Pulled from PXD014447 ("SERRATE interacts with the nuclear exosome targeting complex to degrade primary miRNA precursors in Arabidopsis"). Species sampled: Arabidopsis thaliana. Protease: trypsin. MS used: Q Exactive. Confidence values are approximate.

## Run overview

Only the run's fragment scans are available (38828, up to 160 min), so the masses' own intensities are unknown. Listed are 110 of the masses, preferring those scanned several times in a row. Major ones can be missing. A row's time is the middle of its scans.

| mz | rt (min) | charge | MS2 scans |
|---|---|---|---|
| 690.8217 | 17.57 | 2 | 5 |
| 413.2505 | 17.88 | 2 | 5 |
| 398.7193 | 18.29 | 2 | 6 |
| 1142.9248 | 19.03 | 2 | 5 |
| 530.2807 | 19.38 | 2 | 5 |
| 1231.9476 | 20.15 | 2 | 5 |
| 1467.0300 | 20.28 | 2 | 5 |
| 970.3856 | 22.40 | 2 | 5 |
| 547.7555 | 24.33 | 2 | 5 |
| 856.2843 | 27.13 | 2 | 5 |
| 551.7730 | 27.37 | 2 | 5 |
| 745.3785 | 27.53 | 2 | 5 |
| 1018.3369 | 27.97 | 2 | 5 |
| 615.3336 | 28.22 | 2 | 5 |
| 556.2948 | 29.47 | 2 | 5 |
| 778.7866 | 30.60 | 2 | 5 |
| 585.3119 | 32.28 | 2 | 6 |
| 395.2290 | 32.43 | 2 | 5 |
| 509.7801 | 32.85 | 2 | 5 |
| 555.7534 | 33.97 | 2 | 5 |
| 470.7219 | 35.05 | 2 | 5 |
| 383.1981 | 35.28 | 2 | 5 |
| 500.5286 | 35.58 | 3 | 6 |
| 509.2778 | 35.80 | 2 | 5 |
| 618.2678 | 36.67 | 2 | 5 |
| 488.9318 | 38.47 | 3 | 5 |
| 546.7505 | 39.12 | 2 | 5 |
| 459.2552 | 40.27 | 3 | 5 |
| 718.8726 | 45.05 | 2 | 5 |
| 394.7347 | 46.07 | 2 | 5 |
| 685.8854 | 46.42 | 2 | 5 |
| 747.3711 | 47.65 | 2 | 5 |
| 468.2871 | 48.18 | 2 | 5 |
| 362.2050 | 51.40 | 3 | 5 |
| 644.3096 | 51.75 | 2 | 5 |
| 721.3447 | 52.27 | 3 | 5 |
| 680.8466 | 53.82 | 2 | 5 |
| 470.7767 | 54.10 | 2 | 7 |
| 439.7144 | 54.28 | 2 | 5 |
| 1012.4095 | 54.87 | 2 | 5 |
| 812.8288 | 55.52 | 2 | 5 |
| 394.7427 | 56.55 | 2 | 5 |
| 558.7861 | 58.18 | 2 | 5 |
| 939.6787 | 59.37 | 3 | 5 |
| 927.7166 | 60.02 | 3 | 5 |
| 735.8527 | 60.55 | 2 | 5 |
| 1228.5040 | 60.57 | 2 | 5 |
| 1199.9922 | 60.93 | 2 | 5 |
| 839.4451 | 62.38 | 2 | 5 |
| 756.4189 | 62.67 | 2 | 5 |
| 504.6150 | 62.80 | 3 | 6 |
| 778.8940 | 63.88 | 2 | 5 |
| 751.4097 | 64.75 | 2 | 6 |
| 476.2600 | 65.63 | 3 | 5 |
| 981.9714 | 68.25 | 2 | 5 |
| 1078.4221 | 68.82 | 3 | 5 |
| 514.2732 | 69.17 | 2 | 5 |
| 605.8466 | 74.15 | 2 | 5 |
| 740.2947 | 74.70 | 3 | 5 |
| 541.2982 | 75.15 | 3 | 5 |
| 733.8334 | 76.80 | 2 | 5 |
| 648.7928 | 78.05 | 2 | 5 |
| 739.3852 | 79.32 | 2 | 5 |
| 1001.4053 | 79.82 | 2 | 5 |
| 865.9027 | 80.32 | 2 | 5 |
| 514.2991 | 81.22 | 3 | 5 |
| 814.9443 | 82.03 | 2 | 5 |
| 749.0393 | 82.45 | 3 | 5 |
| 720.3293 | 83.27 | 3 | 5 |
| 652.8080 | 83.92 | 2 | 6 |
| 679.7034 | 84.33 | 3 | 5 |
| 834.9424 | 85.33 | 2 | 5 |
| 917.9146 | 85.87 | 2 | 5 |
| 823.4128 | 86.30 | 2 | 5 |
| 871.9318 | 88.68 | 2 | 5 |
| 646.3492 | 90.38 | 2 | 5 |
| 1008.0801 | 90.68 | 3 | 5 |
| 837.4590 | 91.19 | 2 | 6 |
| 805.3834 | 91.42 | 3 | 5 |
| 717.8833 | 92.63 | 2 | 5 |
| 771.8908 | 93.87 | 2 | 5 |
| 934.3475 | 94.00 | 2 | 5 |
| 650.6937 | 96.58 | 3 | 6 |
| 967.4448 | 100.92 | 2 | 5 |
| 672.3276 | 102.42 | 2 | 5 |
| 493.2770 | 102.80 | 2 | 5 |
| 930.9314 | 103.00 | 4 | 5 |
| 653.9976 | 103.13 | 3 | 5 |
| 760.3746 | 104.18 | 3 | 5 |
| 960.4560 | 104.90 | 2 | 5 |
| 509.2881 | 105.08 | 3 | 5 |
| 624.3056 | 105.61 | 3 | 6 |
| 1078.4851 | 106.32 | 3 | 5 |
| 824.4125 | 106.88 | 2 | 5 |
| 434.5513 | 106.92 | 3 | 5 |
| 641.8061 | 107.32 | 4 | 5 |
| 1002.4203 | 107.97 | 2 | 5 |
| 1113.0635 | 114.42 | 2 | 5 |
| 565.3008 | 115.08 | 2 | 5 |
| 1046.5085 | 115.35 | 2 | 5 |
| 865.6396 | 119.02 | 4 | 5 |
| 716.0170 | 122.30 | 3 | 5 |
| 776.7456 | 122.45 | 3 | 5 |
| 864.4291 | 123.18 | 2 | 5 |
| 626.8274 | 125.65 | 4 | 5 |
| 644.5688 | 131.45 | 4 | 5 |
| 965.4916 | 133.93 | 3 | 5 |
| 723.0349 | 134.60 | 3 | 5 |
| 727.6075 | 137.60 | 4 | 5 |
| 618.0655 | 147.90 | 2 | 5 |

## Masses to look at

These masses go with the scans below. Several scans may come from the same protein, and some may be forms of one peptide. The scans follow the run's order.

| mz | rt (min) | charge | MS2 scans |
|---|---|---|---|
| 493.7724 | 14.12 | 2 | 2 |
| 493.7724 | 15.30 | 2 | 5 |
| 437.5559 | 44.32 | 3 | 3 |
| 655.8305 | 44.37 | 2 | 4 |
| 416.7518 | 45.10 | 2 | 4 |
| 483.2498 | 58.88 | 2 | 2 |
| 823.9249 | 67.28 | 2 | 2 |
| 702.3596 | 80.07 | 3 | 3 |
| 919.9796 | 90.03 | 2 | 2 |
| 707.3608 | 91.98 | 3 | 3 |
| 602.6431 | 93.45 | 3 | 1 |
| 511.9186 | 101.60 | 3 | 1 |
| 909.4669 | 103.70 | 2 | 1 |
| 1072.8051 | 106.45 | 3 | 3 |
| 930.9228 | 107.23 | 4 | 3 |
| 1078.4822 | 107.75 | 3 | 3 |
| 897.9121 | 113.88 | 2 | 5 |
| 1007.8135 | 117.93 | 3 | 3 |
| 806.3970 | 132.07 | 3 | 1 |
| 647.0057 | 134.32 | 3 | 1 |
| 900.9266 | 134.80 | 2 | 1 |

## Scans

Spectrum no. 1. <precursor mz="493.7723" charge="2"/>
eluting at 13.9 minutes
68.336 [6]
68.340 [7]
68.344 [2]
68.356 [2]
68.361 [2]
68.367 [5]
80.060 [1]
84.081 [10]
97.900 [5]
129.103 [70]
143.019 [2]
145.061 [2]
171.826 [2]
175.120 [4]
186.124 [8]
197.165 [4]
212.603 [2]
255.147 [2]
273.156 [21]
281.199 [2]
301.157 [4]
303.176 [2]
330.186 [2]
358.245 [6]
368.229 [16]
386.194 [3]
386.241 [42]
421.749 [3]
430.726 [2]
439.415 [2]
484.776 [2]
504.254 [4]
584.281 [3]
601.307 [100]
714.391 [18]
Putative peptide: SGKLPSNQR, probability 99%
Protein: Endoglucanase 17 (At4g02290, O81416) (or a close relative)
What each peak is: 84.081 = K-NH3 immonium, 145.061 = b2, 175.120 = y1, 186.124 = internal-GK, 255.147 = b3-H2O, 273.156 = b3, 301.157 = y5++, 303.176 = y2, 358.245 = a4, 368.229 = b4-H2O, 386.241 = b4, 421.749 = y7++, 504.254 = y4, 584.281 = y5-NH3, 601.307 = y5, 714.391 = y6

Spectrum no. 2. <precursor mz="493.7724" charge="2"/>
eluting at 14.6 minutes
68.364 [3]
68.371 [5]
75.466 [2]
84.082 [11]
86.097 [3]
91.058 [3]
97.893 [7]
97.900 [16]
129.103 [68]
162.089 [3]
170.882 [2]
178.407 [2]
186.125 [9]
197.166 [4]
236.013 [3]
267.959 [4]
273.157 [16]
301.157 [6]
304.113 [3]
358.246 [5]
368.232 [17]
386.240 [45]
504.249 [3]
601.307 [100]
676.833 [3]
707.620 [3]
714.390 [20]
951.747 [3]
The same precursor as scan 1. The peaks in common include scan 1's b3, b4, y4, y5, y5++ and y6.
Putative peptide: SGKLPSNQR, probability 90%
Protein: Endoglucanase 17 (At4g02290, O81416) (or a close relative)
What each peak is: 84.082 = K-NH3 immonium, 86.097 = L/I immonium, 186.125 = internal-GK, 273.157 = b3, 301.157 = y5++, 358.246 = a4, 368.232 = b4-H2O, 386.240 = b4, 504.249 = y4, 601.307 = y5, 714.390 = y6

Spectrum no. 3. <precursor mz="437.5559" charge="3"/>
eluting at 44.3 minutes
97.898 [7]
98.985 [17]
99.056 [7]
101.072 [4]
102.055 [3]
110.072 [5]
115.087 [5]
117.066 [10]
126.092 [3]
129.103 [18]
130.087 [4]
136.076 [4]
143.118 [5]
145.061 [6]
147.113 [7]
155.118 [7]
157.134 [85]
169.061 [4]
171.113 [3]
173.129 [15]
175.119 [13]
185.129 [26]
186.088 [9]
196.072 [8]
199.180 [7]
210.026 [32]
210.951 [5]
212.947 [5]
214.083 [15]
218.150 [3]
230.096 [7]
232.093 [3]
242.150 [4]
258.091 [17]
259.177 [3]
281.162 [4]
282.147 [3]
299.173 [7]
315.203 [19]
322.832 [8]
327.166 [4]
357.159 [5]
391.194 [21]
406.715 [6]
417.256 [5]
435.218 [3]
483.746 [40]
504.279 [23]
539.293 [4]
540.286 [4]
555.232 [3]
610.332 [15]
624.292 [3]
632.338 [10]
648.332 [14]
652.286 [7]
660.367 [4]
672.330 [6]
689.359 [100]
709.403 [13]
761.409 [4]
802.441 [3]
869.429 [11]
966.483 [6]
Putative peptide: GSSLPC(+57.02)VASHPAK, probability 99%
Protein: Endoglucanase 17 (At4g02290, O81416)
What each peak is: 110.072 = H immonium, 117.066 = a2, 129.103 = y1-H2O, 130.087 = y1-NH3, 145.061 = b2, 147.113 = y1, 214.083 = b3-H2O, 218.150 = y2, 232.093 = b3, 315.203 = y3, 327.166 = b4-H2O, 357.159 = internal-PC(+57.02)V, 435.218 = y8++, 483.746 = y9++, 539.293 = y5, 540.286 = y10++, 610.332 = y6, 652.286 = internal-PC(+57.02)VASH, 709.403 = y7, 869.429 = y8, 966.483 = y9

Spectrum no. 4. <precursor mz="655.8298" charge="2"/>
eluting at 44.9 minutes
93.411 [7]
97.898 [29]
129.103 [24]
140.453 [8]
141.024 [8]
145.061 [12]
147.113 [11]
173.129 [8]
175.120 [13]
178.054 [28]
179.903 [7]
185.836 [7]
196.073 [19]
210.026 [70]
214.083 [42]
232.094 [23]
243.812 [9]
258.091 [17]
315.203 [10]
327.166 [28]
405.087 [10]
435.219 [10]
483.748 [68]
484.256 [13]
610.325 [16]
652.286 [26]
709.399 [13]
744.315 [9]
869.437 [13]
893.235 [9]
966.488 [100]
Same neutral mass as scan 3, in a different charge state. The peaks in common include that scan's y1, y3, y6, y7, y8, y8++, y9 and y9++.
Putative peptide: GSSLPC(+57.02)VASHPAK, probability 99%
Protein: Endoglucanase 17 (At4g02290, O81416)
What each peak is: 129.103 = y1-H2O, 145.061 = b2, 147.113 = y1, 214.083 = b3-H2O, 232.094 = b3, 258.091 = internal-PC(+57.02), 315.203 = y3, 327.166 = b4-H2O, 435.219 = y8++, 483.748 = y9++, 610.325 = y6, 652.286 = internal-PC(+57.02)VASH, 709.399 = y7, 869.437 = y8, 966.488 = y9

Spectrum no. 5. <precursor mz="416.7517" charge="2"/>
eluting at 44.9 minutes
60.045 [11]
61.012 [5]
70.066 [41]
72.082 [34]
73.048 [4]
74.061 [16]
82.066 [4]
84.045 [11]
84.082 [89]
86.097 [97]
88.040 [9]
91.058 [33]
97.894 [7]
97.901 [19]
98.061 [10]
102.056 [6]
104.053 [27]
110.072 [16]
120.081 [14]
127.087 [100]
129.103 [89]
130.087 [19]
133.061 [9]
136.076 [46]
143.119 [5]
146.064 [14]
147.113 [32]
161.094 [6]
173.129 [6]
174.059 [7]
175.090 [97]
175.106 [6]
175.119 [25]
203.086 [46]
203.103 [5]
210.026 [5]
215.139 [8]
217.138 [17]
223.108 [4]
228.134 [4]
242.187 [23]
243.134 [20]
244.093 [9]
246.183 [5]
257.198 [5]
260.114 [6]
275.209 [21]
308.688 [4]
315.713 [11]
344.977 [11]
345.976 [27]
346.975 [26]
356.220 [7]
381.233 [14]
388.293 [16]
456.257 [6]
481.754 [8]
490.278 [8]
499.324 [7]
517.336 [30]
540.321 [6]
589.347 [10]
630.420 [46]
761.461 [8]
Putative peptide: AMIELKK, probability 99%
Protein: Reticulon-like protein B1 (RTNLB1, Q9SUR3)
What each peak is: 84.045 = E-H2O immonium, 84.082 = K-NH3 immonium, 86.097 = L/I immonium, 102.056 = E immonium, 104.053 = M immonium, 129.103 = y1-H2O, 130.087 = y1-NH3, 147.113 = y1, 175.090 = a2, 203.086 = b2, 257.198 = y2-H2O, 275.209 = y2, 315.713 = y5++, 356.220 = internal-IEL, 381.233 = y6++, 388.293 = y3, 499.324 = y4-H2O, 517.336 = y4, 630.420 = y5, 761.461 = y6

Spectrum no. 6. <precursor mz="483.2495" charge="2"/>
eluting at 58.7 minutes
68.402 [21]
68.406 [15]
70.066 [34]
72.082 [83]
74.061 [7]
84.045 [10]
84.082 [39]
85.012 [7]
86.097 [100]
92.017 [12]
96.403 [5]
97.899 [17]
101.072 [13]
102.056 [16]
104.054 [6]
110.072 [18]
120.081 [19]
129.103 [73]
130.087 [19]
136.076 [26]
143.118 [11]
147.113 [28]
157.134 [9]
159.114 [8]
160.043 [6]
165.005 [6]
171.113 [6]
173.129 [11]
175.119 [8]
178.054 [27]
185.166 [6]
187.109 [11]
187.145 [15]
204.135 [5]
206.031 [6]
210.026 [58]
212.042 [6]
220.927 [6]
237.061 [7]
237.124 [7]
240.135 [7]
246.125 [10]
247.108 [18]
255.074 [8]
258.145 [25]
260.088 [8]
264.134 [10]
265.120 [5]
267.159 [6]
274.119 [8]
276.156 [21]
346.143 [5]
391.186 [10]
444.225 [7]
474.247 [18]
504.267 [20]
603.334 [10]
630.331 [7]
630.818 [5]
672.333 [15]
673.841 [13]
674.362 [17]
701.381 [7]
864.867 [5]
Putative peptide: QYAVLDEK, probability 98%
Protein: Reticulon-like protein B1 (RTNLB1, Q9SUR3) (or a close relative)
What each peak is: 72.082 = V immonium, 84.045 = E-H2O immonium, 84.082 = K-NH3 immonium, 86.097 = L/I immonium, 101.072 = a1, 102.056 = E immonium, 129.103 = y1-H2O, 130.087 = y1-NH3, 136.076 = Y immonium, 143.118 = internal-AV-CO, 147.113 = y1, 171.113 = internal-AV, 258.145 = y2-H2O, 264.134 = a2, 274.119 = b2-H2O, 276.156 = y2, 346.143 = b3-NH3, 391.186 = y3, 444.225 = b4-H2O, 474.247 = p-H2O++, 504.267 = y4, 603.334 = y5, 672.333 = b6-H2O

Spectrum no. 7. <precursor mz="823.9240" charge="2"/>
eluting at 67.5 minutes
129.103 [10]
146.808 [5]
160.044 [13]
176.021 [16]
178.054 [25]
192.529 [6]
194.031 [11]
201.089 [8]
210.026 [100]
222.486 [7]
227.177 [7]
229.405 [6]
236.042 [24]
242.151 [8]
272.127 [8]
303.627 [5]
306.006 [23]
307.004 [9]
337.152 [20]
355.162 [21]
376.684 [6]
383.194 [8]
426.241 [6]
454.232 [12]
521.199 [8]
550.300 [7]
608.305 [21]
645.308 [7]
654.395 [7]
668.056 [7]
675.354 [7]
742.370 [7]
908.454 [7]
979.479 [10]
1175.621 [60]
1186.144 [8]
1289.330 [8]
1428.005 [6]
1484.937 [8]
Putative peptide: EAATVPVAATQPSYNK, probability 90%
Protein: Uncharacterized protein (AN1_LOCUS24596, A0A5S9YAR6)
What each peak is: 129.103 = y1-H2O, 201.089 = b2, 242.151 = internal-VAA, 272.127 = b3, 355.162 = b4-H2O, 454.232 = b5-H2O, 608.305 = y5, 908.454 = y8, 979.479 = y9, 1175.621 = y11

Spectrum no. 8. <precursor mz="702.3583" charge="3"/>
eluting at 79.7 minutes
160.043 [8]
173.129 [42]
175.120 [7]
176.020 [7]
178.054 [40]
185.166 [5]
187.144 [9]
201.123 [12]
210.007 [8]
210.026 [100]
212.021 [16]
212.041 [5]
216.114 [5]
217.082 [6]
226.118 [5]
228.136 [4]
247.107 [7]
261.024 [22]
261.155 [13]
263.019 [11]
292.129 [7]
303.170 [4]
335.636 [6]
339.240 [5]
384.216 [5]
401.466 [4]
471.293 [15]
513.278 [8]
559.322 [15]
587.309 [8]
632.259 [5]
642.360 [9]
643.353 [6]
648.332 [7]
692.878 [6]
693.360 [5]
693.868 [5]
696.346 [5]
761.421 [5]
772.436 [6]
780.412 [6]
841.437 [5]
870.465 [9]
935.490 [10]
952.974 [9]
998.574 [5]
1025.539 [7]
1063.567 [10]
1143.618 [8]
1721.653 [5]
Putative peptide: SIDTESESISQDKTIPIKN, probability 90%
Protein: Transcriptional activator (DUF662) (At3g52920, Q8L9S7)
What each peak is: 173.129 = a2, 201.123 = b2, 261.155 = y2, 339.240 = internal-PIK, 471.293 = y4, 696.346 = p-H2O+++, 780.412 = y14++, 952.974 = y17++

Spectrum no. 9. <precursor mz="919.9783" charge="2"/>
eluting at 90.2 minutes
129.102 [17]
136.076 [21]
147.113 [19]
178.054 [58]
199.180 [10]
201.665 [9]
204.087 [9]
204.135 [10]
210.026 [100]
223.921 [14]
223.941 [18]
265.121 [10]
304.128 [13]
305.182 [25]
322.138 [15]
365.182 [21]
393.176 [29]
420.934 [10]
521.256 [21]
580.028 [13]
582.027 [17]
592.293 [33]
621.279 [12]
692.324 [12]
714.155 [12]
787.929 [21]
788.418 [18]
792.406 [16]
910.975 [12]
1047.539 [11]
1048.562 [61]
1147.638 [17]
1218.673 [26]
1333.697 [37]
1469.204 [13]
Putative peptide: YTGAIDAVKQTVASEGTK, probability 99%
Protein: Mitochondrial carnitine/acylcarnitine carrier-like protein (BOU, Q93XM7)
What each peak is: 129.102 = y1-H2O, 136.076 = Y immonium, 147.113 = y1, 265.121 = b2, 304.128 = b3-H2O, 305.182 = y3, 322.138 = b3, 365.182 = a4, 393.176 = b4, 521.256 = y5, 592.293 = y6, 621.279 = b6, 692.324 = b7, 787.929 = y16++, 792.406 = y8, 910.975 = p-H2O++, 1047.539 = b10, 1048.562 = y10, 1147.638 = y11, 1218.673 = y12, 1333.697 = y13

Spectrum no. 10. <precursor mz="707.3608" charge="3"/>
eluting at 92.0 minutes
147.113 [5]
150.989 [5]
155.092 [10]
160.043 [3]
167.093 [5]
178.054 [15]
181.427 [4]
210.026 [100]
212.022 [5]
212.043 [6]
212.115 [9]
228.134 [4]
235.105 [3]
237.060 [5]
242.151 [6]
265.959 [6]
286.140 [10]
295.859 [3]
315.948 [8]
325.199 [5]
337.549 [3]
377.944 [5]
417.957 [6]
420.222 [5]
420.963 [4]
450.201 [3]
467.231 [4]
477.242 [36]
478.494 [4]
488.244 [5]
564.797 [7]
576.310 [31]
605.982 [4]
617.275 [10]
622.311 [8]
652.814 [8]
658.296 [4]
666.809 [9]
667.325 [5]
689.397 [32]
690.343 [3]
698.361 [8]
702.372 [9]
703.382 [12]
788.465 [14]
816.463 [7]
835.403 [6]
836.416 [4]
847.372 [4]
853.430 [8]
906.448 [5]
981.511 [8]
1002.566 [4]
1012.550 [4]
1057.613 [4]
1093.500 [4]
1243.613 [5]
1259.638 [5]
Putative peptide: DAKMDKNSIDDVVLVGGSTR, probability 90%
Protein: Heat shock 70 kDa protein 3 (HSP70-3, O65719)
What each peak is: 420.222 = y4, 477.242 = y5, 576.310 = y6, 617.275 = b11++, 658.296 = b12-NH3++, 666.809 = b12++, 689.397 = y7, 788.465 = y8, 1002.566 = y10

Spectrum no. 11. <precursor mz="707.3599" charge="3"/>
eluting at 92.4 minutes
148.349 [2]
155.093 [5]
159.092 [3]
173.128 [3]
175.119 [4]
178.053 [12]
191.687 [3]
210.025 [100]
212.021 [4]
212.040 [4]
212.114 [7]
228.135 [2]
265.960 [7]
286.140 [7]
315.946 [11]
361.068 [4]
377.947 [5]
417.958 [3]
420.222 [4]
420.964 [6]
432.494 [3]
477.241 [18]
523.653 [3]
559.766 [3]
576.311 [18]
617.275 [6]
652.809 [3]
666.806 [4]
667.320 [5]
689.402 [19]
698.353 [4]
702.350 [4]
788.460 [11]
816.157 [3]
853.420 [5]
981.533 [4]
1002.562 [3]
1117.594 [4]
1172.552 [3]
The same precursor as scan 10 and at about the same time. Shared peaks include that scan's b11++, b12++, y4, y5, y6, y7, y8 and y10.
Putative peptide: DAKMDKNSIDDVVLVGGSTR, probability 90%
Protein: Heat shock 70 kDa protein 3 (HSP70-3, O65719)
What each peak is: 175.119 = y1, 420.222 = y4, 477.241 = y5, 559.766 = b10++, 576.311 = y6, 617.275 = b11++, 666.806 = b12++, 689.402 = y7, 788.460 = y8, 1002.562 = y10, 1117.594 = y11

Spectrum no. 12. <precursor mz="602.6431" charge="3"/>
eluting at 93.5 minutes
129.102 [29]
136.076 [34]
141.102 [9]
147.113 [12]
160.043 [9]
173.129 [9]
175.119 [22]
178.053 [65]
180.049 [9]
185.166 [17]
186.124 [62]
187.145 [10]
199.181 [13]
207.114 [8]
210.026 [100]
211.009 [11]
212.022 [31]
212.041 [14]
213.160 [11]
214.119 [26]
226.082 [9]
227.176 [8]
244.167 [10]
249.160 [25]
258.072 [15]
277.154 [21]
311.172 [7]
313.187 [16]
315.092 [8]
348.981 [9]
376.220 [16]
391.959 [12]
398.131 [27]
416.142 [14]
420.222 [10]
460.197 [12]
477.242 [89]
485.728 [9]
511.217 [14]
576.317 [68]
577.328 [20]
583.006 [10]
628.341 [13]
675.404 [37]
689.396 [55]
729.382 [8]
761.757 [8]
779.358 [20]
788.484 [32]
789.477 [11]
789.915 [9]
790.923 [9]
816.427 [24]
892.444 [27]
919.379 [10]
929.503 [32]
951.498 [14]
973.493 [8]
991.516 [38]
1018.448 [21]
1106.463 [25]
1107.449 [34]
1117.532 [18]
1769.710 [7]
Against scan 11, this peptide measures about 314.15 Da lighter. The peaks in common include scan 11's y1, y4, y5, y6 and y7. Moved by the same mass, divided by the ion's charge: scan 11's b11++ to 460.197 (b8++ here).
Putative peptide: MDKNSIDDVVLVGGSTR, probability 90%
Protein: Heat shock 70 kDa protein 3 (HSP70-3, O65719)
What each peak is: 175.119 = y1, 214.119 = internal-VGG, 420.222 = y4, 460.197 = b8++, 477.242 = y5, 576.317 = y6, 689.396 = y7, 919.379 = b8, 1018.448 = b9, 1117.532 = b10

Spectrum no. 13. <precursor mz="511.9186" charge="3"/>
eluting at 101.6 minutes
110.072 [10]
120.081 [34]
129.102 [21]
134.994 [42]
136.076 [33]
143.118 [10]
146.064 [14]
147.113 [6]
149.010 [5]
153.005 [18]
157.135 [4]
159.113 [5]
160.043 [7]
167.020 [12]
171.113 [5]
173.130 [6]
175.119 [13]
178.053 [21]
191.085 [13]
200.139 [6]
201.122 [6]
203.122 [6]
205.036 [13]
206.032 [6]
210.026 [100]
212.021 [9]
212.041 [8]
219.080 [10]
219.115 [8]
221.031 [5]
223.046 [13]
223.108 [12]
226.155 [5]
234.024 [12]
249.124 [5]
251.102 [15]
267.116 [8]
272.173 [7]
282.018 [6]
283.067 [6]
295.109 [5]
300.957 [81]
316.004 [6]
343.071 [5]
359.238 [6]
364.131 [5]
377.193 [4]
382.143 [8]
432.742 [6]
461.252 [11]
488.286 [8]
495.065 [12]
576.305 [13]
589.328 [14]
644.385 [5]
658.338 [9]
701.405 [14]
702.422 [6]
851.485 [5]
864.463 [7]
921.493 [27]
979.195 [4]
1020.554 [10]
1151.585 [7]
Putative peptide: MSYMVGYGPKFPR with an M+1 precursor, probability 99%
Protein: Endoglucanase 17 (At4g02290, O81416)
What each peak is: 120.081 = F immonium, 136.076 = Y immonium, 175.119 = y1, 191.085 = a2, 219.080 = b2, 272.173 = y2, 364.131 = b3-H2O, 382.143 = b3, 432.742 = y7++, 461.252 = y8++, 576.305 = y10++, 644.385 = y5, 701.405 = y6, 864.463 = y7, 921.493 = y8, 1020.554 = y9, 1151.585 = y10

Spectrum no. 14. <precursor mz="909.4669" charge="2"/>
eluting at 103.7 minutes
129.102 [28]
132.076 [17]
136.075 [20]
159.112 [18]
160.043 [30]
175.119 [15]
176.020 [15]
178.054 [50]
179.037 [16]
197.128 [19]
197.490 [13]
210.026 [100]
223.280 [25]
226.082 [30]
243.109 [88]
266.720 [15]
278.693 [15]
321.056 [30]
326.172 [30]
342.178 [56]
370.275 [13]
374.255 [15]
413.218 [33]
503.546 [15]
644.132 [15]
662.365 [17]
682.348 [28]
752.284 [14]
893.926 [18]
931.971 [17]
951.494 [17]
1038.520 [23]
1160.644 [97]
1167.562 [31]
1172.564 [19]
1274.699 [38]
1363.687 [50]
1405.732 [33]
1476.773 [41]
Putative peptide: NQVAMNPINTVFDAKR, probability 90%
Protein: Heat shock 70 kDa protein 3 (HSP70-3, O65719)
What each peak is: 175.119 = y1, 226.082 = b2-NH3, 243.109 = b2, 342.178 = b3, 374.255 = y3, 413.218 = b4, 1160.644 = y10, 1274.699 = y11, 1405.732 = y12, 1476.773 = y13

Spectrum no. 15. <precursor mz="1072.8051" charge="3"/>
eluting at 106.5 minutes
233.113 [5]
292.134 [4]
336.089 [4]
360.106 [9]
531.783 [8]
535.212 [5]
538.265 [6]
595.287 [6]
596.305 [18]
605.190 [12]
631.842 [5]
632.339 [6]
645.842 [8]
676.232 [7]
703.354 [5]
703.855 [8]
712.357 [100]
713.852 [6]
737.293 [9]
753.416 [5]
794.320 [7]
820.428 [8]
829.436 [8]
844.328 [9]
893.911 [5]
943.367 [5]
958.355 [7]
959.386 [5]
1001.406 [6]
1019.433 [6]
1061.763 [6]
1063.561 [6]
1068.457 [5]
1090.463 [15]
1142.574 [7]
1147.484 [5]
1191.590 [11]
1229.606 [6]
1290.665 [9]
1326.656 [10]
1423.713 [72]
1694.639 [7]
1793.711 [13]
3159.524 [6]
Putative peptide: MYQGGEAGGPAAGGMDEDVPPSAGGAGPKIEEVD, probability 90%
Protein: Heat shock 70 kDa protein 3 (HSP70-3, O65719)
What each peak is: 233.113 = y2, 360.106 = internal-DED, 703.354 = y15-H2O++, 703.855 = y15-NH3++, 712.357 = y15++, 737.293 = b7, 794.320 = b8, 829.436 = y7, 1001.406 = b11-H2O, 1019.433 = b11, 1090.463 = b12, 1142.574 = y12, 1147.484 = b13, 1229.606 = y13, 1326.656 = y14, 1423.713 = y15, 1694.639 = b18, 1793.711 = b19

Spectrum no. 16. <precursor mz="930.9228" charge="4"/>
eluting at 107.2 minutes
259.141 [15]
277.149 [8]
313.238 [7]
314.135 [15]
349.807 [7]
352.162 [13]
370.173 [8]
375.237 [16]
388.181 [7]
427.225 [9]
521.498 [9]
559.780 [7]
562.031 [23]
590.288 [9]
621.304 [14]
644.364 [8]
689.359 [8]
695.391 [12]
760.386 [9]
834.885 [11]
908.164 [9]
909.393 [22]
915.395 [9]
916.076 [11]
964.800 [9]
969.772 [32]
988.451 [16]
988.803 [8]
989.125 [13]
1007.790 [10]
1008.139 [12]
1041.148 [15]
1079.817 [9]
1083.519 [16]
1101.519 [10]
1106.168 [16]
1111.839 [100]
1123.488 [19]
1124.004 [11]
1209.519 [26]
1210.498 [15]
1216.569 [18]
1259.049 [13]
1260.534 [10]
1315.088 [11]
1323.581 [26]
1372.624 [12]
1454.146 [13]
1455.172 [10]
Putative peptide: ATSQPDTIYVQVGDANKDHSC(+57.02)WERPEDMDTVR, probability 90%
Protein: Endoglucanase 17 (At4g02290, O81416)
What each peak is: 314.135 = internal-PDT, 370.173 = b4-H2O, 375.237 = y3, 388.181 = b4, 590.288 = internal-PDTIY, 621.304 = y5, 909.393 = y14++, 969.772 = y24+++, 1041.148 = y26+++, 1111.839 = y28+++, 1123.488 = y18++, 1209.519 = y20++, 1259.049 = y21++, 1372.624 = y23++, 1454.146 = y24++

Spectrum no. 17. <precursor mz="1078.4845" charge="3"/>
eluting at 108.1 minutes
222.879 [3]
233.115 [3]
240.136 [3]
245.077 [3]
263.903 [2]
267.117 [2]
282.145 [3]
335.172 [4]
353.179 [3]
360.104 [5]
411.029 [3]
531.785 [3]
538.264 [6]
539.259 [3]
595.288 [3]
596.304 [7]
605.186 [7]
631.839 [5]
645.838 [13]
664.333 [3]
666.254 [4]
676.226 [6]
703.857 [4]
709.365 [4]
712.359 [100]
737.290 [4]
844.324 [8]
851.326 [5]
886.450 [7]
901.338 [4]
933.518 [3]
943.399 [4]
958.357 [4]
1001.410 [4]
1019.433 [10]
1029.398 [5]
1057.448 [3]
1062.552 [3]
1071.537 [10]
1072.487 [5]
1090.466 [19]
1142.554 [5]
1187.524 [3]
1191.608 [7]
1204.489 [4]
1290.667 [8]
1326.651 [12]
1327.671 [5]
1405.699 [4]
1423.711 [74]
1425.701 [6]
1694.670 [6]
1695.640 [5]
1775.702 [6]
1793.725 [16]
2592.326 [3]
Putative peptide: MYQGGEAGGPAAGGM(+15.99)DEDVPPSAGGAGPKIEEVD with an M+1 precursor, probability 90%
Protein: Heat shock 70 kDa protein 3 (HSP70-3, O65719)
What each peak is: 233.115 = y2, 240.136 = internal-PAA, 245.077 = internal-DE, 267.117 = a2, 282.145 = internal-PPS, 353.179 = internal-PPSA, 360.104 = internal-DED, 666.254 = b6, 703.857 = y15-NH3++, 712.359 = y15++, 737.290 = b7, 851.326 = b9, 886.450 = y8, 1001.410 = b11-H2O, 1019.433 = b11, 1071.537 = y11, 1090.466 = b12, 1142.554 = y12, 1204.489 = b14, 1326.651 = y14, 1405.699 = y15-H2O, 1423.711 = y15

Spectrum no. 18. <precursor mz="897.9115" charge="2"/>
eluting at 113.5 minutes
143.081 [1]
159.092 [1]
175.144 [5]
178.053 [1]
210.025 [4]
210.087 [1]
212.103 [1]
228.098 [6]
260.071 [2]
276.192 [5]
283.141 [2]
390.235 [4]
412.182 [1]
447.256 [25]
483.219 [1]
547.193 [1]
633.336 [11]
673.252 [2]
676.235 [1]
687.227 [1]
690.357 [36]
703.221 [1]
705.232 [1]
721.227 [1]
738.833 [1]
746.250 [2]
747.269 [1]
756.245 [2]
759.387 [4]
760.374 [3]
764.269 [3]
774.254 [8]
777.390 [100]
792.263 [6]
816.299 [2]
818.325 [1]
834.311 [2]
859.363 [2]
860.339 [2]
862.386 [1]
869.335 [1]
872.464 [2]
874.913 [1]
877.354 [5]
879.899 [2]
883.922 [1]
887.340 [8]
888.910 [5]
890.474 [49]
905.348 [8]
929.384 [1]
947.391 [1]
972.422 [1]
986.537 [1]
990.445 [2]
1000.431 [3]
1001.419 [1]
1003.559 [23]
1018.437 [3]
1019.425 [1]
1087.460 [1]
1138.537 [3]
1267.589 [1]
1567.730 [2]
Putative peptide: TDSDSTSGPGDSLKNTGR, probability 60% / none of these, probability 40%
Protein: Rab-GAP TBC domain-containing protein (At5g57210, A0A178U9M5), if the peptide is right
What each peak is: 676.235 = b7-H2O, 872.464 = y8-H2O, 877.354 = a10, 887.340 = b10-H2O, 888.910 = p-H2O++, 890.474 = y8, 905.348 = b10

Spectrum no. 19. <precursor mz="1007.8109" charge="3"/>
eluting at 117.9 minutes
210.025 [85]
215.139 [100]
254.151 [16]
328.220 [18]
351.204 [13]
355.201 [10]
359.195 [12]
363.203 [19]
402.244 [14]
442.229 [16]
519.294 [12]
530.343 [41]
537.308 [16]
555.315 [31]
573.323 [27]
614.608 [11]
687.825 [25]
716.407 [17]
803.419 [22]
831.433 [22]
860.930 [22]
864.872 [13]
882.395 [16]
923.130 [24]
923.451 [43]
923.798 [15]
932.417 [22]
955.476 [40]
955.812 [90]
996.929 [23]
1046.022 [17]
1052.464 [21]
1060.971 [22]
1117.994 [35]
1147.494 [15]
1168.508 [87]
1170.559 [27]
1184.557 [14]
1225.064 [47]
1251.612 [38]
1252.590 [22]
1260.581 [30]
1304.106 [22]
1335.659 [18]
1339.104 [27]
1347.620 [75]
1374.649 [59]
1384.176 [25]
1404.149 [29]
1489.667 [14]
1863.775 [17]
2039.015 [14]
Putative peptide: TLISSAITNQETC(+57.02)LDGFSHDDADKQVR, probability 99%
Protein: Pectinesterase/pectinesterase inhibitor 3 (PME3, O49006)
What each peak is: 215.139 = b2, 328.220 = b3, 359.195 = internal-ISSA, 402.244 = y3, 530.343 = y4, 555.315 = b6-H2O, 573.323 = b6, 687.825 = y12++, 716.407 = y6, 831.433 = y7, 932.417 = y16++, 996.929 = y17++, 1052.464 = y18-NH3++, 1060.971 = y18++, 1117.994 = y19++, 1168.508 = y20++, 1170.559 = y10, 1225.064 = y21++, 1260.581 = y22++, 1304.106 = y23++, 1339.104 = y24-NH3++, 1347.620 = y24++, 1374.649 = y12, 1404.149 = y25++, 1489.667 = y13

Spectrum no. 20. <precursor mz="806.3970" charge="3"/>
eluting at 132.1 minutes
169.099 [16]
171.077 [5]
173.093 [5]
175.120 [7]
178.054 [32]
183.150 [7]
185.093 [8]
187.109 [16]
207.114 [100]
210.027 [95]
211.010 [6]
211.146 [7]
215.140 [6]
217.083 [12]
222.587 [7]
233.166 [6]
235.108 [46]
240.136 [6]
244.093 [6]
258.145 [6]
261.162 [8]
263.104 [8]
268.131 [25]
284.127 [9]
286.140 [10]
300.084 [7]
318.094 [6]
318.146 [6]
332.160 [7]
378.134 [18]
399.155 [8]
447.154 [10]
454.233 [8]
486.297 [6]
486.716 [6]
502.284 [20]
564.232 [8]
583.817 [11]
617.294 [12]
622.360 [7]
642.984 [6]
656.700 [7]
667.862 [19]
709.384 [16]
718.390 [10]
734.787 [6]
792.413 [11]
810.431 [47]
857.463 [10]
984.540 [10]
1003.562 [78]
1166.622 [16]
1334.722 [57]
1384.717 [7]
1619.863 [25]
Putative peptide: SFFDDSVPSTPAYPGNLFAEKK, probability 90%
Protein: Calcium-binding EF hand family protein (AN1_LOCUS2300, A0A654ECX6)
What each peak is: 169.099 = internal-PA, 185.093 = internal-PS, 187.109 = internal-SV, 207.114 = a2, 233.166 = internal-LF-CO, 235.108 = b2, 240.136 = internal-EK-H2O, 258.145 = internal-EK, 261.162 = internal-LF, 263.104 = internal-FD, 268.131 = internal-PST-H2O, 286.140 = internal-PST, 300.084 = internal-DDS-H2O, 318.094 = internal-DDS, 318.146 = internal-YPG, 332.160 = internal-PAY, 378.134 = internal-FDD, 454.233 = internal-PSTPA, 502.284 = y9++, 583.817 = y10++, 617.294 = internal-PSTPAY, 622.360 = y5, 667.862 = y12++, 709.384 = y13-H2O++, 718.390 = y13++, 810.431 = y15++, 1003.562 = y9, 1166.622 = y10, 1334.722 = y12, 1619.863 = y15

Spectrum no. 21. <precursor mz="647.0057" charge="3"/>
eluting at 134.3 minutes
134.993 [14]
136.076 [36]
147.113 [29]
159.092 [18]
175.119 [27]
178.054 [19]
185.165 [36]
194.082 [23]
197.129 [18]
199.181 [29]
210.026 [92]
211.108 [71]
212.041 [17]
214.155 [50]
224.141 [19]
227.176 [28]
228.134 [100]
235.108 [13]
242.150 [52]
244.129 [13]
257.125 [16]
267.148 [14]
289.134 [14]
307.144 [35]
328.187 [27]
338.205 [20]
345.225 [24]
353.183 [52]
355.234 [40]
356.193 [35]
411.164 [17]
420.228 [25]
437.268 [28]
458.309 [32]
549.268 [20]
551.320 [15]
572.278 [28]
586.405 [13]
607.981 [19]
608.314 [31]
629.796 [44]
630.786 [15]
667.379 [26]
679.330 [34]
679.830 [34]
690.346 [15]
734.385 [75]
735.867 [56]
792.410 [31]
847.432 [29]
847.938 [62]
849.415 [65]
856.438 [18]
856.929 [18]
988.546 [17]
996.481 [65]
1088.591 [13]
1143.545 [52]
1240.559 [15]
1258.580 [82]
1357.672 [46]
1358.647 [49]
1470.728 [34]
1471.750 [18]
Putative peptide: VQQLLVDFFN(+0.98)GKELC(+57.02)K, probability 99%
Protein: Heat shock 70 kDa protein 3 (HSP70-3, O65719)
What each peak is: 147.113 = y1, 199.181 = internal-LL-CO, 211.108 = b2-NH3, 214.155 = internal-QL-CO, 227.176 = internal-LL, 228.134 = b2, 242.150 = internal-QL, 257.125 = internal-QQ, 289.134 = y2-H2O, 307.144 = y2, 328.187 = internal-LVD, 355.234 = internal-QLL, 356.193 = b3, 420.228 = y3, 549.268 = y4, 572.278 = y9++, 629.796 = y10++, 679.330 = y11++, 679.830 = y11++ M+1, 734.385 = y6, 735.867 = y12++, 792.410 = y13++, 847.432 = y14-H2O++, 849.415 = y7, 856.438 = y14++, 996.481 = y8, 1143.545 = y9, 1240.559 = y10-H2O, 1258.580 = y10, 1470.728 = y12

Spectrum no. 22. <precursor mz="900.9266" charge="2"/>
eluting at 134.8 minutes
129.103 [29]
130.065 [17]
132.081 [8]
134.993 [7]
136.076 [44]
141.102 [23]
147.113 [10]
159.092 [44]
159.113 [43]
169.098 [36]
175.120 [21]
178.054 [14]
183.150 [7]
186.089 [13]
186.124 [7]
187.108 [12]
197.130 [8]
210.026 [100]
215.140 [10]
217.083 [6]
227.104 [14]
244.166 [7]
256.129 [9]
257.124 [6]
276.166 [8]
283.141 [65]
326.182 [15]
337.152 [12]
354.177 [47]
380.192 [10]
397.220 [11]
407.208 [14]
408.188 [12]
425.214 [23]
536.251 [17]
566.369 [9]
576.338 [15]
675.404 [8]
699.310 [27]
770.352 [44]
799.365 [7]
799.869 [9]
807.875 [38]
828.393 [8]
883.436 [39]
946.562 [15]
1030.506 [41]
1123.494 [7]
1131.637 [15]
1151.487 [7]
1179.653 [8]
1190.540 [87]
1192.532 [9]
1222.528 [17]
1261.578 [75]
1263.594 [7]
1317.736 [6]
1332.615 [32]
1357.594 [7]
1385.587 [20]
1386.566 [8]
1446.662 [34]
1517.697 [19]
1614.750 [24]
Putative peptide: SVPANAAC(+57.02)FLAYEMTR, probability 99%
Protein: Mitochondrial carnitine/acylcarnitine carrier-like protein (BOU, Q93XM7)
What each peak is: 136.076 = Y immonium, 159.113 = a2, 169.098 = b2-H2O, 175.120 = y1, 186.089 = internal-AN, 187.108 = b2, 197.130 = internal-VP, 257.124 = internal-ANA, 276.166 = y2, 283.141 = internal-PAN, 354.177 = internal-PANA, 407.208 = y3, 425.214 = internal-PANAA, 536.251 = y4, 699.310 = y5, 770.352 = y6, 799.365 = y14-NH3++, 799.869 = y14-NH3++ M+1, 807.875 = y14++, 883.436 = y7, 1030.506 = y8, 1190.540 = y9, 1261.578 = y10, 1332.615 = y11, 1446.662 = y12, 1517.697 = y13, 1614.750 = y14

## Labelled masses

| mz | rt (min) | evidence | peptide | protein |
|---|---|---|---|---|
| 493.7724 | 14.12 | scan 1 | SGKLPSNQR | At4g02290 (or a close relative) |
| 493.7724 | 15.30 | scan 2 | SGKLPSNQR | At4g02290 (or a close relative) |
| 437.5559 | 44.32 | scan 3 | GSSLPC(+57.02)VASHPAK | At4g02290 |
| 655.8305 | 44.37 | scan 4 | GSSLPC(+57.02)VASHPAK | At4g02290 |
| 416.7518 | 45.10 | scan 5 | AMIELKK | RTNLB1 |
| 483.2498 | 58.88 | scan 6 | QYAVLDEK | RTNLB1 (or a close relative) |
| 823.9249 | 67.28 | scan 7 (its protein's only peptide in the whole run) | EAATVPVAATQPSYNK | Uncharacterized protein (A0A5S9YAR6) (rests on one peptide) |
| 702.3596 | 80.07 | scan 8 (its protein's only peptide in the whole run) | SIDTESESISQDKTIPIKN | Transcriptional activator (DUF662) (Q8L9S7) (rests on one peptide) |
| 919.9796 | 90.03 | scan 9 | YTGAIDAVKQTVASEGTK | BOU |
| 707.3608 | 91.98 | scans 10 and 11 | DAKMDKNSIDDVVLVGGSTR | HSP70-3 |
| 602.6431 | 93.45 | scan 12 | MDKNSIDDVVLVGGSTR | HSP70-3 |
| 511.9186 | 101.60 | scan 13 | MSYMVGYGPKFPR with an M+1 precursor | At4g02290 |
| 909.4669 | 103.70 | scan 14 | NQVAMNPINTVFDAKR | HSP70-3 |
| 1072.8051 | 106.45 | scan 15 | MYQGGEAGGPAAGGMDEDVPPSAGGAGPKIEEVD | HSP70-3 |
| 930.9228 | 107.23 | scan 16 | ATSQPDTIYVQVGDANKDHSC(+57.02)WERPEDMDTVR | At4g02290 |
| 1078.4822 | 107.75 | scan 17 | MYQGGEAGGPAAGGM(+15.99)DEDVPPSAGGAGPKIEEVD with an M+1 precursor | HSP70-3 |
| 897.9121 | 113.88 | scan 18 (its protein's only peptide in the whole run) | TDSDSTSGPGDSLKNTGR (uncertain) | Rab-GAP TBC domain-containing protein (A0A178U9M5), if the peptide is right (rests on one peptide) |
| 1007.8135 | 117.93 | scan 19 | TLISSAITNQETC(+57.02)LDGFSHDDADKQVR | PME3 |
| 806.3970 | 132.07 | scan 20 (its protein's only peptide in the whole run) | SFFDDSVPSTPAYPGNLFAEKK | Calcium-binding EF hand family protein (A0A654ECX6) (rests on one peptide) |
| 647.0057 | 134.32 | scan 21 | VQQLLVDFFN(+0.98)GKELC(+57.02)K | HSP70-3 |
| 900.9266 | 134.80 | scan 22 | SVPANAAC(+57.02)FLAYEMTR | BOU |

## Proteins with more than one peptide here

- Scans 1, 2, 3, 4, 13 and 16: 4 peptides of Endoglucanase 17 (At4g02290, O81416). These scans cover residues 69-77, 152-183, 418-430 and 436-448 of its 516 residues. 1 of the peptides could also come from a close relative.
- Scans 5 and 6: 2 peptides of Reticulon-like protein B1 (RTNLB1, Q9SUR3). These scans cover residues 245-259 of its 275 residues. 1 of the peptides could also come from a close relative.
- Scans 9 and 22: 2 peptides of Mitochondrial carnitine/acylcarnitine carrier-like protein (BOU, Q93XM7). These scans cover residues 46-63 and 281-296 of its 300 residues.
- Scans 10, 11, 12, 14, 15, 17 and 21: 5 peptides of Heat shock 70 kDa protein 3 (HSP70-3, O65719). These scans cover residues 60-75, 329-348, 352-367 and 616-649 of its 649 residues.